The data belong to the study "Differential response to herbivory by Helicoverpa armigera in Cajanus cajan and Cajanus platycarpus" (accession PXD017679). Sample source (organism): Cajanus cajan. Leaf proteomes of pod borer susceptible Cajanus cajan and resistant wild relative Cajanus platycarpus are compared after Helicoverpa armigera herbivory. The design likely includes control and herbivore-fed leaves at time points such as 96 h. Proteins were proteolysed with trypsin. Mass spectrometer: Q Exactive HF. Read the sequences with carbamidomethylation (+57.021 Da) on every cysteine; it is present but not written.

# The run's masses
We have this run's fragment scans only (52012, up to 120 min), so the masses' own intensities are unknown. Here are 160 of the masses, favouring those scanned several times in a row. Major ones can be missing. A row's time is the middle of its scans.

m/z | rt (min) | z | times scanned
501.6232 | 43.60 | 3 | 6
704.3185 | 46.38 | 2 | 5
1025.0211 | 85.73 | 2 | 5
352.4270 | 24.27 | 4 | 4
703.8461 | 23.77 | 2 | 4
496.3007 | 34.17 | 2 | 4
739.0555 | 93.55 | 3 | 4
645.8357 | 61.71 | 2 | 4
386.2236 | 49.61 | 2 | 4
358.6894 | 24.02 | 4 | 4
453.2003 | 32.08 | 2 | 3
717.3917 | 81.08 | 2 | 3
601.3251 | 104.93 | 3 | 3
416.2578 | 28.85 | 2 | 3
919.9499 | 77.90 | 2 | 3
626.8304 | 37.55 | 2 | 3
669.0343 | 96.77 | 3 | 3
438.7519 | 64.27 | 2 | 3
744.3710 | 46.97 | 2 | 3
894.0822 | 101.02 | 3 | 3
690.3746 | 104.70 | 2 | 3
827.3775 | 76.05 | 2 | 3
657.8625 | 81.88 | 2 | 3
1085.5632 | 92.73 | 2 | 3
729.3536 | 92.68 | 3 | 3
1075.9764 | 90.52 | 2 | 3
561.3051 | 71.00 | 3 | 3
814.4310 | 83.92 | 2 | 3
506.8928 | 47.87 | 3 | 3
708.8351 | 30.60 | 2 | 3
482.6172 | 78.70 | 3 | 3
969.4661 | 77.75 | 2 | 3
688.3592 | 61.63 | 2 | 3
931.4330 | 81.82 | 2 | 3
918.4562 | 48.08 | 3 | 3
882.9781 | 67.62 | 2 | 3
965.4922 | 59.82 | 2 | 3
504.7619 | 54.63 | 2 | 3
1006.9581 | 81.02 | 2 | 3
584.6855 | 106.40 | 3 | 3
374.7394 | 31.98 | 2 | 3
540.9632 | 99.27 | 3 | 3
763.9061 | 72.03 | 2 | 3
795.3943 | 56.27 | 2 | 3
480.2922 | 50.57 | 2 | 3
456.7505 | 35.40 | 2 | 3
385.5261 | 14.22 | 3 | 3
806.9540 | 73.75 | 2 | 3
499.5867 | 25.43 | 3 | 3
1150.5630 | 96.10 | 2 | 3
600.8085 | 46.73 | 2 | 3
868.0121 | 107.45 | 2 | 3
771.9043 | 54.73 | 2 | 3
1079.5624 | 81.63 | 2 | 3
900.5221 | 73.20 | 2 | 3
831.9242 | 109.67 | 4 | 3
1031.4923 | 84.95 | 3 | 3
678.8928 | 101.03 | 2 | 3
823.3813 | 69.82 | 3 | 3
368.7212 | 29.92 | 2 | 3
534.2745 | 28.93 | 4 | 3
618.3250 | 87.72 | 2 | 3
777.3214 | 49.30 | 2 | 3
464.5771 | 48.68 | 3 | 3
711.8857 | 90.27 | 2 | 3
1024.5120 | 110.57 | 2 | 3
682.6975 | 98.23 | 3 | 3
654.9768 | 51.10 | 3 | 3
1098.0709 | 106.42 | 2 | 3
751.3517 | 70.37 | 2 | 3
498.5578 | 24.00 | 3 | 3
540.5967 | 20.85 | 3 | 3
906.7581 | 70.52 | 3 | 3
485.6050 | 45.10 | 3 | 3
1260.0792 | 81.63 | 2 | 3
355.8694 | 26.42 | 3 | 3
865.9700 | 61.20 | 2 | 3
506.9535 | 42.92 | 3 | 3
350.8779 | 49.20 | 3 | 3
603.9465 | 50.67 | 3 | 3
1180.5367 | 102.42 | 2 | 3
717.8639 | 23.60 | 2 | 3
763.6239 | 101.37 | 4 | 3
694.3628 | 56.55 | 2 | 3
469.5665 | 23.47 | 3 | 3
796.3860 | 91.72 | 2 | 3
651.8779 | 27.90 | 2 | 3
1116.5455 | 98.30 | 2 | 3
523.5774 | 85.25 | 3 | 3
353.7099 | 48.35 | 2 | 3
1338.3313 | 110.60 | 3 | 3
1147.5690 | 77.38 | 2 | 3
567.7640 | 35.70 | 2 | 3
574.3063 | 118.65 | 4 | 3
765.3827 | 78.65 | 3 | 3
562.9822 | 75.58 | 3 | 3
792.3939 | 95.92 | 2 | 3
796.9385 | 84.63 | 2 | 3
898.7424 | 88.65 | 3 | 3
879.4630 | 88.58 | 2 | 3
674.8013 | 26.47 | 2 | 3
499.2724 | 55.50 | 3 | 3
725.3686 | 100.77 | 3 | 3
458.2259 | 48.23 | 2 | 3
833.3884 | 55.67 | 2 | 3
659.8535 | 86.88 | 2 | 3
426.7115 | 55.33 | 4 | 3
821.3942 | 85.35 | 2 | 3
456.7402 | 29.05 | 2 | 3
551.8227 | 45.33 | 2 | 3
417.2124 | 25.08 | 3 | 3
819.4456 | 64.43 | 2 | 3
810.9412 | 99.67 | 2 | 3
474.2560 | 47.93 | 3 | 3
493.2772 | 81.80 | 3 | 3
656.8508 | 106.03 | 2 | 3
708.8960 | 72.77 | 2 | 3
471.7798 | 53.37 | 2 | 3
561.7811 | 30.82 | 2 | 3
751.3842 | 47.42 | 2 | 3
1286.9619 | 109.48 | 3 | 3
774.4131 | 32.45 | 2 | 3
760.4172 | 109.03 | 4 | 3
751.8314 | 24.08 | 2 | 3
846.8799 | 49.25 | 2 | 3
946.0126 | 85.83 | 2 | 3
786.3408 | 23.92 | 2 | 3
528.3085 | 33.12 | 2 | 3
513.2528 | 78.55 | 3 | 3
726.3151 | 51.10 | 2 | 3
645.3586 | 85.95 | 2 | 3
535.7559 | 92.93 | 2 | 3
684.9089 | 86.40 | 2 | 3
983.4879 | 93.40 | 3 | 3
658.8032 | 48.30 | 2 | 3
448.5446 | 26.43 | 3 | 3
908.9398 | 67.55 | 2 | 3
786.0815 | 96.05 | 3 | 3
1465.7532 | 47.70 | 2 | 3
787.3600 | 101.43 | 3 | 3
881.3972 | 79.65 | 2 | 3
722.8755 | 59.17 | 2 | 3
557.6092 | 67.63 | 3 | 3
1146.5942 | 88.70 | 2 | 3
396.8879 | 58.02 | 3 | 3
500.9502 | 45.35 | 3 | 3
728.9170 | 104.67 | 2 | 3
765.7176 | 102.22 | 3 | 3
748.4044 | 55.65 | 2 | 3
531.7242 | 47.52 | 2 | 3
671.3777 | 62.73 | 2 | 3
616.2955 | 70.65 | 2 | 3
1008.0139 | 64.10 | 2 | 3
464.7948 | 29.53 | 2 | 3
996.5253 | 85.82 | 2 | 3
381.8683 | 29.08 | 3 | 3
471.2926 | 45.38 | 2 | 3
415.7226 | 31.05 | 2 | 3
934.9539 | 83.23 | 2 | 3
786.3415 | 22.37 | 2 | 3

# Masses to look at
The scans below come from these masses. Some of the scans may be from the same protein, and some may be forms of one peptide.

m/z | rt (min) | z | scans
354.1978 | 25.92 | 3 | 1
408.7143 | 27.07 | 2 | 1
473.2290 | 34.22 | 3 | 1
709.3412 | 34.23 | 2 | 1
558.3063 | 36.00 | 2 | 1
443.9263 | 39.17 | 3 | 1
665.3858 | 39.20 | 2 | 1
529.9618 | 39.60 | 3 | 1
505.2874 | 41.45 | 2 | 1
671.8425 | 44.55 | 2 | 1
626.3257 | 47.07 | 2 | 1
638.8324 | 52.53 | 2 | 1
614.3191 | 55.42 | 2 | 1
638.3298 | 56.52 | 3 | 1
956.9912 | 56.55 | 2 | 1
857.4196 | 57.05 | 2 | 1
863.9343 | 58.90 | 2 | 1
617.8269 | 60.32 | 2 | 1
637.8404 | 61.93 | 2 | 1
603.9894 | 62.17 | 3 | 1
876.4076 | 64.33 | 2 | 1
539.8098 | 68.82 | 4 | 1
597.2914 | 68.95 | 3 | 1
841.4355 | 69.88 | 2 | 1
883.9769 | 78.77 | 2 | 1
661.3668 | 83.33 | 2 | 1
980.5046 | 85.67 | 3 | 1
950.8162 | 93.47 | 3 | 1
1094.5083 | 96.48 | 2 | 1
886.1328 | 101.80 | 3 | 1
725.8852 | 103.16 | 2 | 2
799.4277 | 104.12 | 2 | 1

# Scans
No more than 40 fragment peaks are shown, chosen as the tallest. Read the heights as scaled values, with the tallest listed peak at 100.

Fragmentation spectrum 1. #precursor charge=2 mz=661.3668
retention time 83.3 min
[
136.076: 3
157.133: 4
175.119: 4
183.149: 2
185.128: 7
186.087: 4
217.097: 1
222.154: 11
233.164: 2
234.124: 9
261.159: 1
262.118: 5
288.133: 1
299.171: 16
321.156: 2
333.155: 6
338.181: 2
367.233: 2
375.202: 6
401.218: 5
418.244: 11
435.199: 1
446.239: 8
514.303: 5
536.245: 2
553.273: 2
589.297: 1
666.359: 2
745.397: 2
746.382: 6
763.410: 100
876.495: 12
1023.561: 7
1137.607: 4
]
Peptide: LANFIPLTNYR [very strong]
Protein: Tripeptidyl-peptidase 2 (KK1_016535, A0A151T4Q0)
Interpreted peaks: 175.119 is y1; 338.181 is y2; 553.273 is y4; 666.359 is y5; 763.410 is y6; 876.495 is y7; 1023.561 is y8; 1137.607 is y9; 185.128 is b2; 299.171 is b3; 446.239 is b4; 321.156 is y2-NH3; 435.199 is y3-NH3; 536.245 is y4-NH3; 745.397 is y6-H2O; 746.382 is y6-NH3; 157.133 is a2; 418.244 is a4; 186.087 is AN internal; 233.164 is FI-CO internal; 234.124 is NF-CO internal; 261.159 is FI internal; 262.118 is NF internal; 333.155 is ANF internal; 375.202 is NFI internal; 589.297 is PLTNY internal; 136.076 is immonium Y

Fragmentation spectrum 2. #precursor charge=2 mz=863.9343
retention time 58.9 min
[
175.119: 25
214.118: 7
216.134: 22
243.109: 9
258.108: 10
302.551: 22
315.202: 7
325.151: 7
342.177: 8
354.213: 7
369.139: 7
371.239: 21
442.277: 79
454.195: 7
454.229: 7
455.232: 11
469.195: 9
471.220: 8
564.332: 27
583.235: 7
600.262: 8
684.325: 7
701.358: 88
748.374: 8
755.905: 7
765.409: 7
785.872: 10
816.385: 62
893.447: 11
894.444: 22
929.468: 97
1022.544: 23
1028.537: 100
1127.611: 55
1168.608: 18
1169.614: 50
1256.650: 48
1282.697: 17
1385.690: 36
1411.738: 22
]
Peptide: VNQEEVVLDGSDAPVR [very strong]
Protein: Tripeptidyl-peptidase 2 (KK1_016535, A0A151T4Q0)
Interpreted peaks: 175.119 is y1; 371.239 is y3; 442.277 is y4; 701.358 is y7; 816.385 is y8; 929.468 is y9; 1028.537 is y10; 1127.611 is y11; 1256.650 is y12; 1385.690 is y13; 214.118 is b2; 342.177 is b3; 471.220 is b4; 600.262 is b5; 354.213 is y3-NH3; 684.325 is y7-NH3; 748.374 is y14-H2O²⁺; 325.151 is b3-NH3; 454.195 is b4-NH3; 583.235 is b5-NH3; 243.109 is NQ internal; 258.108 is QE internal

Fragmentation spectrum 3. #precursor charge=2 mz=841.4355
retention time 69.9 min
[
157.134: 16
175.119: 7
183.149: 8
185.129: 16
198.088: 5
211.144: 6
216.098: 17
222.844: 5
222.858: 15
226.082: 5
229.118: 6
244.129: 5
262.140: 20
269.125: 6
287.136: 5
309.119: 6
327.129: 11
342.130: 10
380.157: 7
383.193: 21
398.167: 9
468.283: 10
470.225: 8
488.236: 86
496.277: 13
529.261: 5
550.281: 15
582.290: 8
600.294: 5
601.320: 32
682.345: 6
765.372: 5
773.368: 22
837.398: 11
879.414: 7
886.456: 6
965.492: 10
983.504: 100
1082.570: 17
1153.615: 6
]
Peptide: ALENTAVPIGDLPEDK [very strong]
Protein: Tripeptidyl-peptidase 2 (KK1_016535, A0A151T4Q0)
Interpreted peaks: 262.140 is y2; 488.236 is y4; 601.320 is y5; 773.368 is y7; 886.456 is y8; 983.504 is y9; 1082.570 is y10; 1153.615 is y11; 185.129 is b2; 529.261 is b5; 600.294 is b6; 244.129 is y2-H2O; 470.225 is y4-H2O; 965.492 is y9-H2O; 582.290 is b6-H2O; 682.345 is b7-NH3; 157.134 is a2; 183.149 is PI-CO internal; 198.088 is NT-H2O internal; 211.144 is PI internal; 216.098 is NT internal; 229.118 is DL internal; 269.125 is NTA-H2O internal; 287.136 is NTA internal; 342.130 is PED internal; 383.193 is PIGD internal; 496.277 is PIGDL internal

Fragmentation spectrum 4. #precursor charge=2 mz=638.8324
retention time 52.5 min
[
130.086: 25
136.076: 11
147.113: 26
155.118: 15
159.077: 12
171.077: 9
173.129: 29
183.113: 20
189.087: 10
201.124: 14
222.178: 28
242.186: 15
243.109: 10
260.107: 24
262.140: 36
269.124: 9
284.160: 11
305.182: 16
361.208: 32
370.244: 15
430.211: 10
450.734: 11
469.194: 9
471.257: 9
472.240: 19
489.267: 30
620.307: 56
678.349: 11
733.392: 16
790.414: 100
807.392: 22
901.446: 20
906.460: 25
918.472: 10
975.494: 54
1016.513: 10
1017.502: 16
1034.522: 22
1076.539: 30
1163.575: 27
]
Peptide: LSTGQGLMQVDK [very strong]
Protein: Tripeptidyl-peptidase 2 (KK1_016535, A0A151T4Q0)
Interpreted peaks: 147.113 is y1; 262.140 is y2; 361.208 is y3; 489.267 is y4; 620.307 is y5; 733.392 is y6; 790.414 is y7; 918.472 is y8; 975.494 is y9; 1076.539 is y10; 1163.575 is y11; 201.124 is b2; 130.086 is y1-NH3; 471.257 is y4-H2O; 472.240 is y4-NH3; 901.446 is y8-NH3; 450.734 is y8-H2O²⁺; 183.113 is b2-H2O; 284.160 is b3-H2O; 173.129 is a2; 159.077 is TG internal; 171.077 is ST-H2O internal; 189.087 is ST internal; 243.109 is GQG internal; 260.107 is MQ internal; 430.211 is QGLM internal

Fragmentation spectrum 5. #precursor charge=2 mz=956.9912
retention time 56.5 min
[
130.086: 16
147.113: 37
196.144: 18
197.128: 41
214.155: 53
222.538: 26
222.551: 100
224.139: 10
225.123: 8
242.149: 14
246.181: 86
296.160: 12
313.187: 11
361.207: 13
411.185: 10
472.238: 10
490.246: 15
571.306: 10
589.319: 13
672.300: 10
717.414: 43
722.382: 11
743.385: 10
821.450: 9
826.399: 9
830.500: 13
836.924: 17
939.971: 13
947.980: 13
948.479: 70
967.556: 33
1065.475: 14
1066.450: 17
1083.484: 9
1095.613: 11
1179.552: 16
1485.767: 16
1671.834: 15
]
Peptide: QLADFDQQHIKVEDVK [very strong]
Protein: Tripeptidyl-peptidase 2 (KK1_016535, A0A151T4Q0)
Interpreted peaks: 147.113 is y1; 246.181 is y2; 361.207 is y3; 490.246 is y4; 589.319 is y5; 717.414 is y6; 830.500 is y7; 967.556 is y8; 1095.613 is y9; 1485.767 is y12; 743.385 is y12²⁺; 1671.834 is y14; 242.149 is b2; 313.187 is b3; 1083.484 is b9; 130.086 is y1-NH3; 472.238 is y4-H2O; 571.306 is y5-H2O; 224.139 is b2-H2O; 225.123 is b2-NH3; 296.160 is b3-NH3; 411.185 is b4-NH3; 672.300 is b6-H2O; 1065.475 is b9-H2O; 1066.450 is b9-NH3; 214.155 is a2; 947.980 is p-H2O²⁺; 948.479 is p-NH3²⁺

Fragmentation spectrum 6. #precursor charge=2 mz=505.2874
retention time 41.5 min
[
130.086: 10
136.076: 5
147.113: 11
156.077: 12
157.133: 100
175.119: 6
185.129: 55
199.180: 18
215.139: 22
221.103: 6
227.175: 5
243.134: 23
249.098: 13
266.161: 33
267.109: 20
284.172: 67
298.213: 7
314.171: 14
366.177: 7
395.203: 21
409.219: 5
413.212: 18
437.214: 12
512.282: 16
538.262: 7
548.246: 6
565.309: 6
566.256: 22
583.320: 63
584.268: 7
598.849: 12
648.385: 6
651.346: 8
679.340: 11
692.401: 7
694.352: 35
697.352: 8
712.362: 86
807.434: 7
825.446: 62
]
Peptide: ALIEAVEHK [very strong]
Protein: Tripeptidyl-peptidase 2 (KK1_016535, A0A151T4Q0)
Interpreted peaks: 147.113 is y1; 284.172 is y2; 413.212 is y3; 512.282 is y4; 583.320 is y5; 712.362 is y6; 825.446 is y7; 185.129 is b2; 298.213 is b3; 130.086 is y1-NH3; 266.161 is y2-H2O; 395.203 is y3-H2O; 565.309 is y5-H2O; 694.352 is y6-H2O; 807.434 is y7-H2O; 157.133 is a2; 199.180 is LI-CO internal; 215.139 is IE-CO internal; 227.175 is LI internal; 243.134 is IE internal; 249.098 is EH-H2O internal; 267.109 is EH internal; 314.171 is IEA internal; 366.177 is VEH internal; 437.214 is AVEH internal

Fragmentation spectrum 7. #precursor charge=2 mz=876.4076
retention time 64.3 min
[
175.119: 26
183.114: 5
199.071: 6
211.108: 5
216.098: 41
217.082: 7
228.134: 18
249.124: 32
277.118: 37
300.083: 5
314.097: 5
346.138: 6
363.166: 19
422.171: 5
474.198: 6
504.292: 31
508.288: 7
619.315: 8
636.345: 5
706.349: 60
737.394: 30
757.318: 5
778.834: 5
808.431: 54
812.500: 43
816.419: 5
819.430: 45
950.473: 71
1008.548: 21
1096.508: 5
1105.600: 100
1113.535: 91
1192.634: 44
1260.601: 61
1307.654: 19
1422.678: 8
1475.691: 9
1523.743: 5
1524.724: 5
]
Peptide: FESQFYMISDSNKR [very strong]
Protein: Tripeptidyl-peptidase 2 (KK1_016535, A0A151T4Q0)
Interpreted peaks: 175.119 is y1; 504.292 is y4; 619.315 is y5; 706.349 is y6; 819.430 is y7; 950.473 is y8; 1113.535 is y9; 1260.601 is y10; 1475.691 is y12; 277.118 is b2; 1096.508 is y9-NH3; 346.138 is b3-H2O; 474.198 is b4-H2O; 249.124 is a2; 199.071 is ES-H2O internal; 216.098 is SQ internal; 217.082 is ES internal; 363.166 is SQF internal

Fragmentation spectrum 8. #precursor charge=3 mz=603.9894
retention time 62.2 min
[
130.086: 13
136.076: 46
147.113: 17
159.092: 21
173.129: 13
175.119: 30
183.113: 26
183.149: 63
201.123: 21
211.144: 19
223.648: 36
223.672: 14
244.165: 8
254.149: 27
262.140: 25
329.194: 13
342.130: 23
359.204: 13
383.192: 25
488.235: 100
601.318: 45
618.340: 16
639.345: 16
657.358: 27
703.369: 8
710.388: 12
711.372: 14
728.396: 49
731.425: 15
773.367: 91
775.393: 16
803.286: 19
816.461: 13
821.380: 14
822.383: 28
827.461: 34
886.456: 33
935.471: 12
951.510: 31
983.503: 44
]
Relative to scan 3, the neutral mass is about 128.09 Da heavier. The peaks in common include scan 3's y2, y4, y5, y7, y8 and y9. Moved by the same mass: that scan's b5 to 657.358 (b6 here), b6 to 728.396 (b7 here).
Peptide: KALENTAVPIGDLPEDK [very strong]
Protein: Tripeptidyl-peptidase 2 (KK1_016535, A0A151T4Q0)
Interpreted peaks: 147.113 is y1; 262.140 is y2; 488.235 is y4; 601.318 is y5; 773.367 is y7; 886.456 is y8; 983.503 is y9; 657.358 is b6; 728.396 is b7; 827.461 is b8; 710.388 is b14²⁺; 130.086 is y1-NH3; 183.113 is b2-NH3; 639.345 is b6-H2O; 711.372 is b7-NH3; 183.149 is PI-CO internal; 211.144 is PI internal; 342.130 is PED internal; 383.192 is PIGD internal

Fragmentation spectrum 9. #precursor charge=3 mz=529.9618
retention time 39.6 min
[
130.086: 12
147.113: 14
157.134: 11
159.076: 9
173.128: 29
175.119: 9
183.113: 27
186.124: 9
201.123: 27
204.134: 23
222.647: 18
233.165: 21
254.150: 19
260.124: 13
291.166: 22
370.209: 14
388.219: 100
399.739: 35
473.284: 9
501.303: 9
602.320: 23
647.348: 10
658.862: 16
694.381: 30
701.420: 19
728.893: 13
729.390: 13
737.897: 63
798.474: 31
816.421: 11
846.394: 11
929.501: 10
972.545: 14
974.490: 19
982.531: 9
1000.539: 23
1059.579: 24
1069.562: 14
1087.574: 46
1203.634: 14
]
Peptide: ISALSTDRDKLPSGK [very strong]
Protein: Tripeptidyl-peptidase 2 (KK1_016535, A0A151T4Q0)
Interpreted peaks: 147.113 is y1; 204.134 is y2; 291.166 is y3; 388.219 is y4; 501.303 is y5; 1203.634 is y11; 602.320 is y11²⁺; 658.862 is y12²⁺; 694.381 is y13²⁺; 737.897 is y14²⁺; 201.123 is b2; 1087.574 is b10; 130.086 is y1-NH3; 186.124 is y2-H2O; 370.209 is y4-H2O; 728.893 is y14-H2O²⁺; 729.390 is y14-NH3²⁺; 183.113 is b2-H2O; 254.150 is b3-H2O; 1069.562 is b10-H2O; 173.128 is a2; 1059.579 is a10; 159.076 is SA internal

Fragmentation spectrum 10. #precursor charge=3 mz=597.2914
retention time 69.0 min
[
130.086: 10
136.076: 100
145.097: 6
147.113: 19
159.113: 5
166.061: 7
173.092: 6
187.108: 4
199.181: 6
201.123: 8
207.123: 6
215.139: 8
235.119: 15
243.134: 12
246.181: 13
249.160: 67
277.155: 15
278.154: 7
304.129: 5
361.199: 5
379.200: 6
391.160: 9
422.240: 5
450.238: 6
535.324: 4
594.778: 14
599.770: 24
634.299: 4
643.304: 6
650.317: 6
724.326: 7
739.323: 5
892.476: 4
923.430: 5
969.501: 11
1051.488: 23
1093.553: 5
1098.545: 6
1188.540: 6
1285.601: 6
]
Peptide: YIEVPHGASWAEATMK [very strong]
Protein: Tripeptidyl-peptidase 2 (KK1_016535, A0A151T4Q0)
Interpreted peaks: 147.113 is y1; 278.154 is y2; 379.200 is y3; 450.238 is y4; 650.317 is y6; 923.430 is y8; 1051.488 is y10; 1188.540 is y11; 594.778 is y11²⁺; 1285.601 is y12; 643.304 is y12²⁺; 277.155 is b2; 130.086 is y1-NH3; 634.299 is y12-H2O²⁺; 249.160 is a2; 145.097 is AT-CO internal; 173.092 is AT internal; 207.123 is PH-CO internal; 215.139 is IE-CO internal; 235.119 is PH internal; 243.134 is IE internal; 136.076 is immonium Y

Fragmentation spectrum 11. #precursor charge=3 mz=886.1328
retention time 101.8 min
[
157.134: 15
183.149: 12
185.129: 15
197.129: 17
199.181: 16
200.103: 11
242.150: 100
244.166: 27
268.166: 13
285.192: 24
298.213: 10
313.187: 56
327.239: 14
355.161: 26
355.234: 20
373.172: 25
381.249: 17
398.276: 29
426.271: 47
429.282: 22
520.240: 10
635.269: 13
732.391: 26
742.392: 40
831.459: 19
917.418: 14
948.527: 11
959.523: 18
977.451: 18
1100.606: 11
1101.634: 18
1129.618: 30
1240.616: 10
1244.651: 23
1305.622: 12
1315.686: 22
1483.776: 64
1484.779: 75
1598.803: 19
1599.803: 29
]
Peptide: GALIAIFDSGIDPAADGLQVTSDGKPK [very strong]
Protein: Tripeptidyl-peptidase 2 (KK1_016535, A0A151T4Q0)
Interpreted peaks: 244.166 is y2; 429.282 is y4; 732.391 is y7; 831.459 is y8; 959.523 is y9; 1129.618 is y11; 1244.651 is y12; 1315.686 is y13; 1483.776 is y15; 742.392 is y15²⁺; 1598.803 is y16; 242.150 is b3; 355.234 is b4; 426.271 is b5; 327.239 is a4; 398.276 is a5; 157.134 is AL-CO internal; 185.129 is AL internal; 298.213 is ALI internal; 355.161 is DPAA internal; 373.172 is DSGI internal; 1484.779 is y15 13C; 1599.803 is y16 13C

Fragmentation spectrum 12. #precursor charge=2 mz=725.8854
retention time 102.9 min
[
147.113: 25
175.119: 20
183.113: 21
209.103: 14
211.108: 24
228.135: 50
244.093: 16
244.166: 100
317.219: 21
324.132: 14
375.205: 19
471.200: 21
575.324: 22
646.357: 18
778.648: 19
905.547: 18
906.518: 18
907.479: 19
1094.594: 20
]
Peptide: LNESTFLASLMPK [very strong]
Protein: Tripeptidyl-peptidase 2 (KK1_016535, A0A151T4Q0)
Interpreted peaks: 147.113 is y1; 244.166 is y2; 375.205 is y3; 575.324 is y5; 646.357 is y6; 906.518 is y8; 1094.594 is y10; 228.135 is b2; 211.108 is b2-NH3; 244.093 is NE internal

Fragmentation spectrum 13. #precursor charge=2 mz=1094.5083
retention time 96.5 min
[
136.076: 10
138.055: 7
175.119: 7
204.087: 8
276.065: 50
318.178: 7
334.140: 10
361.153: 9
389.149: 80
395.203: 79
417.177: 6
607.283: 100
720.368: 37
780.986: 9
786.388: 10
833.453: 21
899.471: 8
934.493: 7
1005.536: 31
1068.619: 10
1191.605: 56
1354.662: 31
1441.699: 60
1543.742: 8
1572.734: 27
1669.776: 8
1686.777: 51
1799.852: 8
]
Peptide: CDLINMSYGEATLLPDYGR [very strong]
Protein: Tripeptidyl-peptidase 2 (KK1_016535, A0A151T4Q0)
Interpreted peaks: 175.119 is y1; 395.203 is y3; 607.283 is y5; 720.368 is y6; 833.453 is y7; 934.493 is y8; 1005.536 is y9; 1191.605 is y11; 1354.662 is y12; 1441.699 is y13; 1572.734 is y14; 1686.777 is y15; 1799.852 is y16; 276.065 is b2; 389.149 is b3; 361.153 is a3; 136.076 is immonium Y

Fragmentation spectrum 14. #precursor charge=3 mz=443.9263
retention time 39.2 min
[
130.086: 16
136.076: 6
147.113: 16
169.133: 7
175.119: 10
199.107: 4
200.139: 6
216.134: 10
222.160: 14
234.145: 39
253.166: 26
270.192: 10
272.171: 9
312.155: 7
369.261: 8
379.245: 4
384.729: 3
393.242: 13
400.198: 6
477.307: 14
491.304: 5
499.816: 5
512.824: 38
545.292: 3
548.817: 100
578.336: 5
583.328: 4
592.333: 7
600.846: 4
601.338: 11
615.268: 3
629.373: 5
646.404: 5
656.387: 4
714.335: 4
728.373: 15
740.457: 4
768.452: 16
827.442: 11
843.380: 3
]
Peptide: IRVPYRPVDSK [very strong]
Protein: Tripeptidyl-peptidase 2 (KK1_016535, A0A151T4Q0)
Interpreted peaks: 147.113 is y1; 234.145 is y2; 545.292 is y5; 270.192 is b2; 369.261 is b3; 629.373 is b5; 393.242 is b6²⁺; 491.304 is b8²⁺; 548.817 is b9²⁺; 592.333 is b10²⁺; 130.086 is y1-NH3; 216.134 is y2-H2O; 253.166 is b2-NH3; 768.452 is b6-NH3; 384.729 is b6-NH3²⁺; 583.328 is b10-H2O²⁺; 312.155 is PVD internal; 728.373 is PYRPVD internal; 136.076 is immonium Y

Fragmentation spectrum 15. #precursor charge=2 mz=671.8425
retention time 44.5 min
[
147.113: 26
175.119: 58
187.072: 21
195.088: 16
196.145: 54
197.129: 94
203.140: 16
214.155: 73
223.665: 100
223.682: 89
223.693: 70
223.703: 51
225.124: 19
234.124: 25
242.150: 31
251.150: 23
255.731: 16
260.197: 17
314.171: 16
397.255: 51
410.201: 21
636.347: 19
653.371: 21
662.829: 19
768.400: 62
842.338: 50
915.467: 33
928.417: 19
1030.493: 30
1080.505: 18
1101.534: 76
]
Relative to scan 5, the neutral mass is about 570.30 Da lighter. The peaks in common include scan 5's b2 and y1. Shifted by that mass: that scan's y7 to 260.197 (y2 here), y8 to 397.255 (y3 here), y12 to 915.467 (y7 here), y14 to 1101.534 (y9 here).
Peptide: QLADFDQQHIK [very strong]
Protein: Tripeptidyl-peptidase 2 (KK1_016535, A0A151T4Q0)
Interpreted peaks: 147.113 is y1; 260.197 is y2; 397.255 is y3; 653.371 is y5; 768.400 is y6; 915.467 is y7; 1030.493 is y8; 1101.534 is y9; 242.150 is b2; 636.347 is y5-NH3; 225.124 is b2-NH3; 410.201 is b4-H2O; 928.417 is b8-H2O; 214.155 is a2; 662.829 is p-H2O²⁺; 187.072 is AD internal; 251.150 is HI internal

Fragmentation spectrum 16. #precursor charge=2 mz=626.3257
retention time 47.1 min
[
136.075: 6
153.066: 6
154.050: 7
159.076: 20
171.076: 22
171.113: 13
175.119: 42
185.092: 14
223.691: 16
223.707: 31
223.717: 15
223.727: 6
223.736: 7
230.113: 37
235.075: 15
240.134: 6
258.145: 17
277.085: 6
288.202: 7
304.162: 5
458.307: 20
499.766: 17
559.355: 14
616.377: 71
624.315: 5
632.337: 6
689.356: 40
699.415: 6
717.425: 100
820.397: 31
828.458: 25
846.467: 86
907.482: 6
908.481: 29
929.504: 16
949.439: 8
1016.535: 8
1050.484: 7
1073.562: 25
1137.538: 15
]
Peptide: LGSM[Oxidation]ETGTGLIR at M+1 [very strong]
Protein: Tripeptidyl-peptidase 2 (KK1_016535, A0A151T4Q0)
Interpreted peaks: 175.119 is y1; 288.202 is y2; 458.307 is y4; 559.355 is y5; 616.377 is y6; 717.425 is y7; 846.467 is y8; 171.113 is b2; 258.145 is b3; 699.415 is y7-H2O; 828.458 is y8-H2O; 929.504 is y9-CH4SO; 1016.535 is y10-CH4SO; 1073.562 is y11-CH4SO; 240.134 is b3-H2O; 159.076 is TG internal; 235.075 is SM[Oxidation] internal; 277.085 is M[Oxidation]E internal

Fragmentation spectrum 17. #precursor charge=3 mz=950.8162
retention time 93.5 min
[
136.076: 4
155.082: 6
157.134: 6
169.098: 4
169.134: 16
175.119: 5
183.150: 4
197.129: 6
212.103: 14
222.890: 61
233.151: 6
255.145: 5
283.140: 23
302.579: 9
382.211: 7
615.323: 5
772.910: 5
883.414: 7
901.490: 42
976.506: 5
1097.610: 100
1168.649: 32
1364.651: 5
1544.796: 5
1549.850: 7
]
Peptide: GPTADGDLGVCVSAPGGAVAPVPTWTLQR at M+1 [strong]
Protein: Tripeptidyl-peptidase 2 (KK1_016535, A0A151T4Q0)
Interpreted peaks: 175.119 is y1; 901.490 is y7; 1097.610 is y9; 1168.649 is y10; 1549.850 is y15; 155.082 is b2; 883.414 is b10; 169.098 is AP internal; 169.134 is PV-CO internal; 197.129 is PV internal; 212.103 is PGG internal; 283.140 is APGG internal; 382.211 is PGGAV internal

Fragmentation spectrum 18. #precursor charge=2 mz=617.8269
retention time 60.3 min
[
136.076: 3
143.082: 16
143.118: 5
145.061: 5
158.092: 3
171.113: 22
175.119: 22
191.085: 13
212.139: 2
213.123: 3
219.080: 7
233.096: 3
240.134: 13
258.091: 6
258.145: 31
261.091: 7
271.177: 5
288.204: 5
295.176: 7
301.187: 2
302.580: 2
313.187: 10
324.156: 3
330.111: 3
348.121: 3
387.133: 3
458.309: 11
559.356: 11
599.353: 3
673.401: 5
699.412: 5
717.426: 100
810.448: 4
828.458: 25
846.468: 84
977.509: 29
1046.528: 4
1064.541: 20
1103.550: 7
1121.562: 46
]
Peptide: LGSMETGTGLIR [very strong]
Protein: Tripeptidyl-peptidase 2 (KK1_016535, A0A151T4Q0)
Interpreted peaks: 175.119 is y1; 288.204 is y2; 458.309 is y4; 559.356 is y5; 717.426 is y7; 846.468 is y8; 977.509 is y9; 1064.541 is y10; 1121.562 is y11; 171.113 is b2; 258.145 is b3; 158.092 is y1-NH3; 271.177 is y2-NH3; 599.353 is y6-NH3; 699.412 is y7-H2O; 828.458 is y8-H2O; 1046.528 is y10-H2O; 1103.550 is y11-H2O; 240.134 is b3-H2O; 143.118 is a2; 145.061 is GS internal; 191.085 is SM-CO internal; 219.080 is SM internal; 233.096 is ME-CO internal; 261.091 is ME internal; 330.111 is SME-H2O internal; 348.121 is SME internal

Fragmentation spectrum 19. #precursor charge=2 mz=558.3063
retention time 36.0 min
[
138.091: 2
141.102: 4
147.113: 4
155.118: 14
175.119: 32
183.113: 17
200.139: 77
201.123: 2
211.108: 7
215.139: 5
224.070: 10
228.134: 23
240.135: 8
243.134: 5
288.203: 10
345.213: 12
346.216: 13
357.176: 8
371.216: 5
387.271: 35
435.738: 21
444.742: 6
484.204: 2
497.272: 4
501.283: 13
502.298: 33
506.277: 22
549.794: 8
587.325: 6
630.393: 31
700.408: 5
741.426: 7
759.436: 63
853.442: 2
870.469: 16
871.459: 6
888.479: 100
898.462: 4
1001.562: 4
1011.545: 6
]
Peptide: NLEEKDVIR [very strong]
Protein: Tripeptidyl-peptidase 2 (KK1_016535, A0A151T4Q0)
Interpreted peaks: 175.119 is y1; 288.203 is y2; 387.271 is y3; 502.298 is y4; 630.393 is y5; 759.436 is y6; 888.479 is y7; 444.742 is y7²⁺; 1001.562 is y8; 501.283 is y8²⁺; 228.134 is b2; 357.176 is b3; 741.426 is y6-H2O; 371.216 is y6-H2O²⁺; 870.469 is y7-H2O; 871.459 is y7-NH3; 435.738 is y7-H2O²⁺; 211.108 is b2-NH3; 200.139 is a2; 549.794 is p-NH3²⁺; 215.139 is LE-CO internal; 243.134 is LE internal

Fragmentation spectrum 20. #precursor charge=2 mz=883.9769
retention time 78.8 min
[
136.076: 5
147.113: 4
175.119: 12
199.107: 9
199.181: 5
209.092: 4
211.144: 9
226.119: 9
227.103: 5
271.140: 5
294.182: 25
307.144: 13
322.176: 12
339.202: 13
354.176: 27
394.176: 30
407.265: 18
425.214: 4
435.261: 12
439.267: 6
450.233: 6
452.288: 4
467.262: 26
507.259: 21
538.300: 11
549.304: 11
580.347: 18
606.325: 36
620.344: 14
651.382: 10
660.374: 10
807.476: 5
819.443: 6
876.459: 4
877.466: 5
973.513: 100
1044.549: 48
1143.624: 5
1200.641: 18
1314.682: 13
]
Peptide: EPLLNGVAPGAQIISCK [weak]; alternatively EPLLNGVAPGAQLISCK [weak]
Leucine and isoleucine cannot be told apart here.
Protein: Tripeptidyl-peptidase 2 (KK1_016535, A0A151T4Q0)
Interpreted peaks under the best match: 147.113 is y1; 307.144 is y2; 394.176 is y3; 507.259 is y4; 620.344 is y5; 819.443 is y7; 876.459 is y8; 973.513 is y9; 1044.549 is y10; 1143.624 is y11; 1200.641 is y12; 1314.682 is y13; 227.103 is b2; 209.092 is b2-H2O; 322.176 is b3-H2O; 435.261 is b4-H2O; 549.304 is b5-H2O; 606.325 is b6-H2O; 199.107 is a2; 211.144 is PL internal; 226.119 is APG internal; 271.140 is NGV internal; 354.176 is PGAQ internal; 467.262 is PGAQI internal; 580.347 is PGAQII internal; 877.466 is y8 13C

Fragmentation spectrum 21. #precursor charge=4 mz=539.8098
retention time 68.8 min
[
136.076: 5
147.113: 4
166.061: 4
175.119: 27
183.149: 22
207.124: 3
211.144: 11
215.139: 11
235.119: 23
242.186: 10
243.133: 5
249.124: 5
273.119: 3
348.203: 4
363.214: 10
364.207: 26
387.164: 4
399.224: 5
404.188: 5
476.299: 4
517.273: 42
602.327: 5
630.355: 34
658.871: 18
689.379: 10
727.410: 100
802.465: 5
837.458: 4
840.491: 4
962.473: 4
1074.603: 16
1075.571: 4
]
Peptide: IKLEDGAQVKPHIPLLNDR [strong]
Protein: Tripeptidyl-peptidase 2 (KK1_016535, A0A151T4Q0)
Interpreted peaks: 175.119 is y1; 404.188 is y3; 517.273 is y4; 630.355 is y5; 840.491 is y7; 1074.603 is y9; 242.186 is b2; 727.410 is b7; 364.207 is b7²⁺; 658.871 is b12²⁺; 273.119 is y2-NH3; 387.164 is y3-NH3; 837.458 is b8-H2O; 183.149 is IP-CO internal; 207.124 is PH-CO internal; 211.144 is IP internal; 215.139 is LE-CO internal; 235.119 is PH internal; 243.133 is LE internal; 348.203 is PHI internal; 363.214 is KPH internal; 476.299 is KPHI internal

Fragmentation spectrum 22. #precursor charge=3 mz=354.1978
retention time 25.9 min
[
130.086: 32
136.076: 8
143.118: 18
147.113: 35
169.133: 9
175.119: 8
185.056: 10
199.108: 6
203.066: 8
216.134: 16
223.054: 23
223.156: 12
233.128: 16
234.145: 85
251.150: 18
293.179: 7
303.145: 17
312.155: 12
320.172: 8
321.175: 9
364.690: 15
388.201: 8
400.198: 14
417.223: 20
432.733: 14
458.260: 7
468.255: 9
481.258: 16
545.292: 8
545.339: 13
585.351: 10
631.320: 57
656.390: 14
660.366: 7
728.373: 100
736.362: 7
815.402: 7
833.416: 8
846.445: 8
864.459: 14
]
Against scan 14, this peptide measures about 269.19 Da lighter. Recurring here: scan 14's y1, y2 and y5.
Peptide: VPYRPVDSK [strong]
Protein: Tripeptidyl-peptidase 2 (KK1_016535, A0A151T4Q0)
Interpreted peaks: 147.113 is y1; 234.145 is y2; 545.292 is y5; 864.459 is y7; 432.733 is y7²⁺; 481.258 is y8²⁺; 321.175 is y8³⁺; 130.086 is y1-NH3; 216.134 is y2-H2O; 846.445 is y7-H2O; 169.133 is a2; 312.155 is PVD internal; 417.223 is PYR internal; 468.255 is RPVD internal; 728.373 is PYRPVD internal; 136.076 is immonium Y

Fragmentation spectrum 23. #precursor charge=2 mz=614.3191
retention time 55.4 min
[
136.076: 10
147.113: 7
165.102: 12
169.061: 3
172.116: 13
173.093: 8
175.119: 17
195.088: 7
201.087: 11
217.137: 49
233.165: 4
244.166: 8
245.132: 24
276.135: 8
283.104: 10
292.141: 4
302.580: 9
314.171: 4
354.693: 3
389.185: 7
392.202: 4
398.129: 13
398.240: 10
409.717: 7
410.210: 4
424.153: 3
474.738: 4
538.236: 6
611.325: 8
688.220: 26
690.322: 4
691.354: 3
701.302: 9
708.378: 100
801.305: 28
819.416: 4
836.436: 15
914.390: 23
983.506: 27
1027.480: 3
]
Peptide: MLFQPGHIER [very strong]
Protein: Tripeptidyl-peptidase 2 (KK1_016535, A0A151T4Q0)
Interpreted peaks: 175.119 is y1; 611.325 is y5; 708.378 is y6; 354.693 is y6²⁺; 836.436 is y7; 983.506 is y8; 245.132 is b2; 392.202 is b3; 691.354 is y6-NH3; 819.416 is y7-NH3; 409.717 is y7-H2O²⁺; 410.210 is y7-NH3²⁺; 217.137 is a2; 195.088 is GH internal; 276.135 is FQ internal; 292.141 is PGH internal

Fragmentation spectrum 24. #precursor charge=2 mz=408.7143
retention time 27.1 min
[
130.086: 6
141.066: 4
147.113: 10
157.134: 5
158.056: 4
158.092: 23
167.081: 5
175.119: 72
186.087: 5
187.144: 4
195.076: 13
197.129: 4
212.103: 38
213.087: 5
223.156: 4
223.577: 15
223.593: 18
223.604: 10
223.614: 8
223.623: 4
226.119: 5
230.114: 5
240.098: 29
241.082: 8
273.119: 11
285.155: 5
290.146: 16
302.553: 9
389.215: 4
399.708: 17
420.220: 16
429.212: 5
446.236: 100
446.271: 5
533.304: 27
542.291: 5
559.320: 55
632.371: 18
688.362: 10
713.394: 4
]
Peptide: QEIGVDR [very strong]
Protein: Tripeptidyl-peptidase 2 (KK1_016535, A0A151T4Q0)
Interpreted peaks: 175.119 is y1; 290.146 is y2; 389.215 is y3; 446.236 is y4; 223.623 is y4²⁺; 559.320 is y5; 688.362 is y6; 158.092 is y1-NH3; 273.119 is y2-NH3; 429.212 is y4-NH3; 542.291 is y5-NH3; 240.098 is b2-H2O; 241.082 is b2-NH3; 230.114 is a2; 399.708 is p-H2O²⁺

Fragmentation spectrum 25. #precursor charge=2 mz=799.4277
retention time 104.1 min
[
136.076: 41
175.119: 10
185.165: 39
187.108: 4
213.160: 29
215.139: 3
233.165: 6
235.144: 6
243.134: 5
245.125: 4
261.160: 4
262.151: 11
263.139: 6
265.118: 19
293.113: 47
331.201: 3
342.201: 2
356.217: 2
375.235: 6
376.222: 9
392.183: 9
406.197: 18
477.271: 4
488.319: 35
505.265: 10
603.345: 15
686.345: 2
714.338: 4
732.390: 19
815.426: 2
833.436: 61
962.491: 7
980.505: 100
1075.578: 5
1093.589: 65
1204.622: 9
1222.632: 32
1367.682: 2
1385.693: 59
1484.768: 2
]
Peptide: LVYELFTEDLISR [very strong]
Protein: Tripeptidyl-peptidase 2 (KK1_016535, A0A151T4Q0)
Interpreted peaks: 175.119 is y1; 262.151 is y2; 375.235 is y3; 488.319 is y4; 603.345 is y5; 732.390 is y6; 833.436 is y7; 980.505 is y8; 1093.589 is y9; 1222.632 is y10; 1385.693 is y11; 1484.768 is y12; 213.160 is b2; 376.222 is b3; 505.265 is b4; 245.125 is y2-NH3; 815.426 is y7-H2O; 962.491 is y8-H2O; 1075.578 is y9-H2O; 1204.622 is y10-H2O; 1367.682 is y11-H2O; 185.165 is a2; 477.271 is a4; 215.139 is EL-CO internal; 233.165 is LF-CO internal; 235.144 is VY-CO internal; 243.134 is EL internal; 261.160 is LF internal; 263.139 is VY internal; 265.118 is YE-CO internal; 293.113 is YE internal; 342.201 is DLI internal; 392.183 is VYE internal; 406.197 is YEL internal; 136.076 is immonium Y

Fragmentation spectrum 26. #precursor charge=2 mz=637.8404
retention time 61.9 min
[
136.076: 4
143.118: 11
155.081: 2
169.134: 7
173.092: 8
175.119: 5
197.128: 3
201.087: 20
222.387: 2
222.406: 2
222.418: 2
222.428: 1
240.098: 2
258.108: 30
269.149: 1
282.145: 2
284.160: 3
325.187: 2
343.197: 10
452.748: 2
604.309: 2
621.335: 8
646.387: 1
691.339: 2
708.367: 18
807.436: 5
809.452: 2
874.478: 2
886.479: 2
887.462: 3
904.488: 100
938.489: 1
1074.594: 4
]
Peptide: AEGIPVSPYSVR [very strong]
Protein: Tripeptidyl-peptidase 2 (KK1_016535, A0A151T4Q0)
Interpreted peaks: 175.119 is y1; 621.335 is y5; 708.367 is y6; 807.436 is y7; 904.488 is y8; 452.748 is y8²⁺; 1074.594 is y10; 201.087 is b2; 258.108 is b3; 604.309 is y5-NH3; 691.339 is y6-NH3; 886.479 is y8-H2O; 887.462 is y8-NH3; 240.098 is b3-H2O; 173.092 is a2; 169.134 is PV-CO internal; 197.128 is PV internal; 284.160 is PVS internal; 136.076 is immonium Y

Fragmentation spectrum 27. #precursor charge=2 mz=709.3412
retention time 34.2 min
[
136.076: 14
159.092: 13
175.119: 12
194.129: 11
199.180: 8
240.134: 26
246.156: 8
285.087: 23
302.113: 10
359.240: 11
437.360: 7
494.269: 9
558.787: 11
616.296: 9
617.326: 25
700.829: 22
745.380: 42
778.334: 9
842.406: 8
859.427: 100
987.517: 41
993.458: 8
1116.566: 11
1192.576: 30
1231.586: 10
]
Peptide: WDEKNQEEIAR [very strong]
Protein: Tripeptidyl-peptidase 2 (KK1_016535, A0A151T4Q0)
Interpreted peaks: 175.119 is y1; 246.156 is y2; 359.240 is y3; 617.326 is y5; 745.380 is y6; 859.427 is y7; 987.517 is y8; 494.269 is y8²⁺; 1116.566 is y9; 558.787 is y9²⁺; 1231.586 is y10; 616.296 is y10²⁺; 302.113 is b2; 842.406 is y7-NH3; 700.829 is p-NH3²⁺; 159.092 is immonium W

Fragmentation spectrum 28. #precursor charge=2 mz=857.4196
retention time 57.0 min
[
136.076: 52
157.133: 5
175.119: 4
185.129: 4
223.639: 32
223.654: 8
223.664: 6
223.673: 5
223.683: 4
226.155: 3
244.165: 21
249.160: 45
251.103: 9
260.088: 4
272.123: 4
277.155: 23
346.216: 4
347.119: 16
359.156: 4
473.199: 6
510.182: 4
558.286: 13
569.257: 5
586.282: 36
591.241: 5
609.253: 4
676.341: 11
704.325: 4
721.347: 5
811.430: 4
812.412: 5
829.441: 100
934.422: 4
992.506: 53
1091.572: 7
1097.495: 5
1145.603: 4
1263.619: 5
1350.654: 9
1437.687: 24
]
Peptide: IYSSGDVYPSSSNLPK [strong]
Protein: Tripeptidyl-peptidase 2 (KK1_016535, A0A151T4Q0)
Interpreted peaks: 244.165 is y2; 829.441 is y8; 992.506 is y9; 1091.572 is y10; 1263.619 is y12; 1350.654 is y13; 1437.687 is y14; 277.155 is b2; 226.155 is y2-H2O; 811.430 is y8-H2O; 812.412 is y8-NH3; 704.325 is b7-H2O; 249.160 is a2; 251.103 is YS internal; 260.088 is SGD internal; 272.123 is GDV internal; 347.119 is SSGD internal; 359.156 is SGDV internal; 473.199 is PSSSN internal; 586.282 is PSSSNL internal; 136.076 is immonium Y

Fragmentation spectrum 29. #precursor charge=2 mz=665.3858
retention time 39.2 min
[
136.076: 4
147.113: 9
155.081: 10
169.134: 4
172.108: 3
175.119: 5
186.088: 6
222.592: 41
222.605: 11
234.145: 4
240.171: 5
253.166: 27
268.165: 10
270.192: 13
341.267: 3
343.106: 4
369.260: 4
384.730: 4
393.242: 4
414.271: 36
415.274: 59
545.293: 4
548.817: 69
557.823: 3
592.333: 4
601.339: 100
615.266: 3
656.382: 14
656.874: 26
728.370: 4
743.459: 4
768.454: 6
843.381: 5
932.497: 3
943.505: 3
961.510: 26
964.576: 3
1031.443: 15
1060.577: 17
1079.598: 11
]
The same neutral mass as scan 14, in a different charge state and at about the same time. The peaks in common include that scan's b2, b3, b6²⁺, b9²⁺, b10²⁺, y1, y2 and y5.
Peptide: IRVPYRPVDSK [very strong]
Protein: Tripeptidyl-peptidase 2 (KK1_016535, A0A151T4Q0)
Interpreted peaks: 147.113 is y1; 234.145 is y2; 545.293 is y5; 961.510 is y8; 1060.577 is y9; 270.192 is b2; 369.260 is b3; 393.242 is b6²⁺; 548.817 is b9²⁺; 592.333 is b10²⁺; 943.505 is y8-H2O; 253.166 is b2-NH3; 768.454 is b6-NH3; 384.730 is b6-NH3²⁺; 964.576 is b8-NH3; 1079.598 is b9-NH3; 341.267 is a3; 656.382 is p-H2O²⁺; 656.874 is p-NH3²⁺; 728.370 is PYRPVD internal; 136.076 is immonium Y

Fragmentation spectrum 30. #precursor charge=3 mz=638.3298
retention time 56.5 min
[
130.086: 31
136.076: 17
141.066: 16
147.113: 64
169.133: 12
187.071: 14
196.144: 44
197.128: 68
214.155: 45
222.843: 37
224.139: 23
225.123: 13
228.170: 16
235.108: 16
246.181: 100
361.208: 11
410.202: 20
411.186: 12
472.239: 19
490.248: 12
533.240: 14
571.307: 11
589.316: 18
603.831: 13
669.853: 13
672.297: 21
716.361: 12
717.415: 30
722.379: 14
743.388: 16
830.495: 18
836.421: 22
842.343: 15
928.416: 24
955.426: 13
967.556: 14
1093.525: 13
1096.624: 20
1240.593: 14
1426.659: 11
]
The same neutral mass as scan 5, in a different charge state and at about the same time. The peaks in common include scan 5's y2, y3, y4, y5, y6, y7, y8 and y12²⁺.
Peptide: QLADFDQQHIKVEDVK [very strong]
Protein: Tripeptidyl-peptidase 2 (KK1_016535, A0A151T4Q0)
Interpreted peaks: 147.113 is y1; 246.181 is y2; 361.208 is y3; 490.248 is y4; 589.316 is y5; 717.415 is y6; 830.495 is y7; 967.556 is y8; 669.853 is y11²⁺; 743.388 is y12²⁺; 836.421 is y14²⁺; 130.086 is y1-NH3; 228.170 is y2-H2O; 472.239 is y4-H2O; 571.307 is y5-H2O; 603.831 is y10-NH3²⁺; 224.139 is b2-H2O; 225.123 is b2-NH3; 410.202 is b4-H2O; 411.186 is b4-NH3; 672.297 is b6-H2O; 928.416 is b8-H2O; 533.240 is b9-H2O²⁺; 214.155 is a2; 187.071 is AD internal

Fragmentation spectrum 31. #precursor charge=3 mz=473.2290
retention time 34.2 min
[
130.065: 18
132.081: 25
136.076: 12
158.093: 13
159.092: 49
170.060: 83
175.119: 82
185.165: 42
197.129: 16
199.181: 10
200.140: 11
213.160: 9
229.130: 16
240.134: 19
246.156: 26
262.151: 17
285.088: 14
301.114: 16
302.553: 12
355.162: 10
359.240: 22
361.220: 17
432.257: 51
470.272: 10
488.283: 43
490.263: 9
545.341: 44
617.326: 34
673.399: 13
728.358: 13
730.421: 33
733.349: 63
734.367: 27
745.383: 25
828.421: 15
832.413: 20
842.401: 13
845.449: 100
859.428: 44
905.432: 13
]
The same neutral mass as scan 27, at another charge and at about the same time. The peaks in common include scan 27's y1, y2, y3, y5, y6 and y7.
Peptide: WDEKNQEEIAR [very strong]
Protein: Tripeptidyl-peptidase 2 (KK1_016535, A0A151T4Q0)
Interpreted peaks: 175.119 is y1; 246.156 is y2; 359.240 is y3; 488.283 is y4; 617.326 is y5; 745.383 is y6; 859.428 is y7; 158.093 is y1-NH3; 229.130 is y2-NH3; 470.272 is y4-H2O; 728.358 is y6-NH3; 842.401 is y7-NH3; 159.092 is immonium W

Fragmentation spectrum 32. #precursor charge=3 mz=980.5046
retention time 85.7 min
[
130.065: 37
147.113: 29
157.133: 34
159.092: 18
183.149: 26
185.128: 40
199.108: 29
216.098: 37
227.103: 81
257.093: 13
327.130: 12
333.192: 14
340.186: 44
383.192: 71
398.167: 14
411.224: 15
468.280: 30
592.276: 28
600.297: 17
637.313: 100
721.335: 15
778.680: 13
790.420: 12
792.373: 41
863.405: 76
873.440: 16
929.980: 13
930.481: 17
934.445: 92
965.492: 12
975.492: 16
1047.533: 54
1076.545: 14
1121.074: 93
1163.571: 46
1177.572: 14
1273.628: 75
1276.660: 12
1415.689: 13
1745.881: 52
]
Compared with scan 3, this peptide measures about 1257.64 Da heavier. The peaks in common include scan 3's b2 and b6. Moved by the same mass: scan 3's y4 to 1745.881 (y16 here).
Peptide: ALENTAVPIGDLPEDKLSTGQGLMQVDK [strong]
Protein: Tripeptidyl-peptidase 2 (KK1_016535, A0A151T4Q0)
Interpreted peaks: 147.113 is y1; 790.420 is y7; 975.492 is y9; 1076.545 is y10; 1163.571 is y11; 1276.660 is y12; 1745.881 is y16; 873.440 is y16²⁺; 929.980 is y17²⁺; 1121.074 is y21²⁺; 185.128 is b2; 600.297 is b6; 157.133 is a2; 340.186 is LPE internal; 383.192 is PIGD internal; 930.481 is y17²⁺ 13C

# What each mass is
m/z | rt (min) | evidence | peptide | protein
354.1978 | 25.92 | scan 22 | VPYRPVDSK | Tripeptidyl-peptidase 2 (A0A151T4Q0)
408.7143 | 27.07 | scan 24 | QEIGVDR | Tripeptidyl-peptidase 2 (A0A151T4Q0)
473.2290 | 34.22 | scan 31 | WDEKNQEEIAR | Tripeptidyl-peptidase 2 (A0A151T4Q0)
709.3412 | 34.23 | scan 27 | WDEKNQEEIAR | Tripeptidyl-peptidase 2 (A0A151T4Q0)
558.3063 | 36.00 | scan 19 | NLEEKDVIR | Tripeptidyl-peptidase 2 (A0A151T4Q0)
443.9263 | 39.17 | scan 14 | IRVPYRPVDSK | Tripeptidyl-peptidase 2 (A0A151T4Q0)
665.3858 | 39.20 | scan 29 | IRVPYRPVDSK | Tripeptidyl-peptidase 2 (A0A151T4Q0)
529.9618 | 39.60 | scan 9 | ISALSTDRDKLPSGK | Tripeptidyl-peptidase 2 (A0A151T4Q0)
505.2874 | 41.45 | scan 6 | ALIEAVEHK | Tripeptidyl-peptidase 2 (A0A151T4Q0)
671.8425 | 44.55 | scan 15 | QLADFDQQHIK | Tripeptidyl-peptidase 2 (A0A151T4Q0)
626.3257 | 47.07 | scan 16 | LGSM[Oxidation]ETGTGLIR at M+1 | Tripeptidyl-peptidase 2 (A0A151T4Q0)
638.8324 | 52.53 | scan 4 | LSTGQGLMQVDK | Tripeptidyl-peptidase 2 (A0A151T4Q0)
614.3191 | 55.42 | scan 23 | MLFQPGHIER | Tripeptidyl-peptidase 2 (A0A151T4Q0)
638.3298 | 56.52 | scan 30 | QLADFDQQHIKVEDVK | Tripeptidyl-peptidase 2 (A0A151T4Q0)
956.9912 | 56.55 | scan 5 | QLADFDQQHIKVEDVK | Tripeptidyl-peptidase 2 (A0A151T4Q0)
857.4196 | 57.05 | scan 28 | IYSSGDVYPSSSNLPK | Tripeptidyl-peptidase 2 (A0A151T4Q0)
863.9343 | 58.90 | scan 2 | VNQEEVVLDGSDAPVR | Tripeptidyl-peptidase 2 (A0A151T4Q0)
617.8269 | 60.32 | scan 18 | LGSMETGTGLIR | Tripeptidyl-peptidase 2 (A0A151T4Q0)
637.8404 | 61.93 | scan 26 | AEGIPVSPYSVR | Tripeptidyl-peptidase 2 (A0A151T4Q0)
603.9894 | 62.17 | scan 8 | KALENTAVPIGDLPEDK | Tripeptidyl-peptidase 2 (A0A151T4Q0)
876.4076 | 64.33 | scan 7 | FESQFYMISDSNKR | Tripeptidyl-peptidase 2 (A0A151T4Q0)
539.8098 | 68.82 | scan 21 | IKLEDGAQVKPHIPLLNDR | Tripeptidyl-peptidase 2 (A0A151T4Q0)
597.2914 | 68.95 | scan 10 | YIEVPHGASWAEATMK | Tripeptidyl-peptidase 2 (A0A151T4Q0)
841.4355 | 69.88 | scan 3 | ALENTAVPIGDLPEDK | Tripeptidyl-peptidase 2 (A0A151T4Q0)
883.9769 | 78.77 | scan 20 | EPLLNGVAPGAQIISCK (I or L uncertain) | Tripeptidyl-peptidase 2 (A0A151T4Q0)
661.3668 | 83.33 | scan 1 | LANFIPLTNYR | Tripeptidyl-peptidase 2 (A0A151T4Q0)
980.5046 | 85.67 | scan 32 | ALENTAVPIGDLPEDKLSTGQGLMQVDK | Tripeptidyl-peptidase 2 (A0A151T4Q0)
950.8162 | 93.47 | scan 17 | GPTADGDLGVCVSAPGGAVAPVPTWTLQR at M+1 | Tripeptidyl-peptidase 2 (A0A151T4Q0)
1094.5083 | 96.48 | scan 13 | CDLINMSYGEATLLPDYGR | Tripeptidyl-peptidase 2 (A0A151T4Q0)
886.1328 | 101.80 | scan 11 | GALIAIFDSGIDPAADGLQVTSDGKPK | Tripeptidyl-peptidase 2 (A0A151T4Q0)
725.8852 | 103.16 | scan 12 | LNESTFLASLMPK | Tripeptidyl-peptidase 2 (A0A151T4Q0)
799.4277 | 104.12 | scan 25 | LVYELFTEDLISR | Tripeptidyl-peptidase 2 (A0A151T4Q0)

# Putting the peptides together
- Scans 1, 2, 3, 4, 5, 6, 7, 8, 9, 10, 11, 12, 13, 14, 15, 16, 17, 18, 19, 20, 21, 22, 23, 24, 25, 26, 27, 28, 29, 30, 31 and 32: 28 peptides of Tripeptidyl-peptidase 2 (KK1_016535, A0A151T4Q0). These scans cover residues 34-53, 65-91, 145-157, 166-176, 180-195, 253-263, 314-330, 336-375, 449-477, 504-544, 697-706, 708-723, 804-819, 840-865, 876-894, 900-929 and 959-967 of its 1326 residues.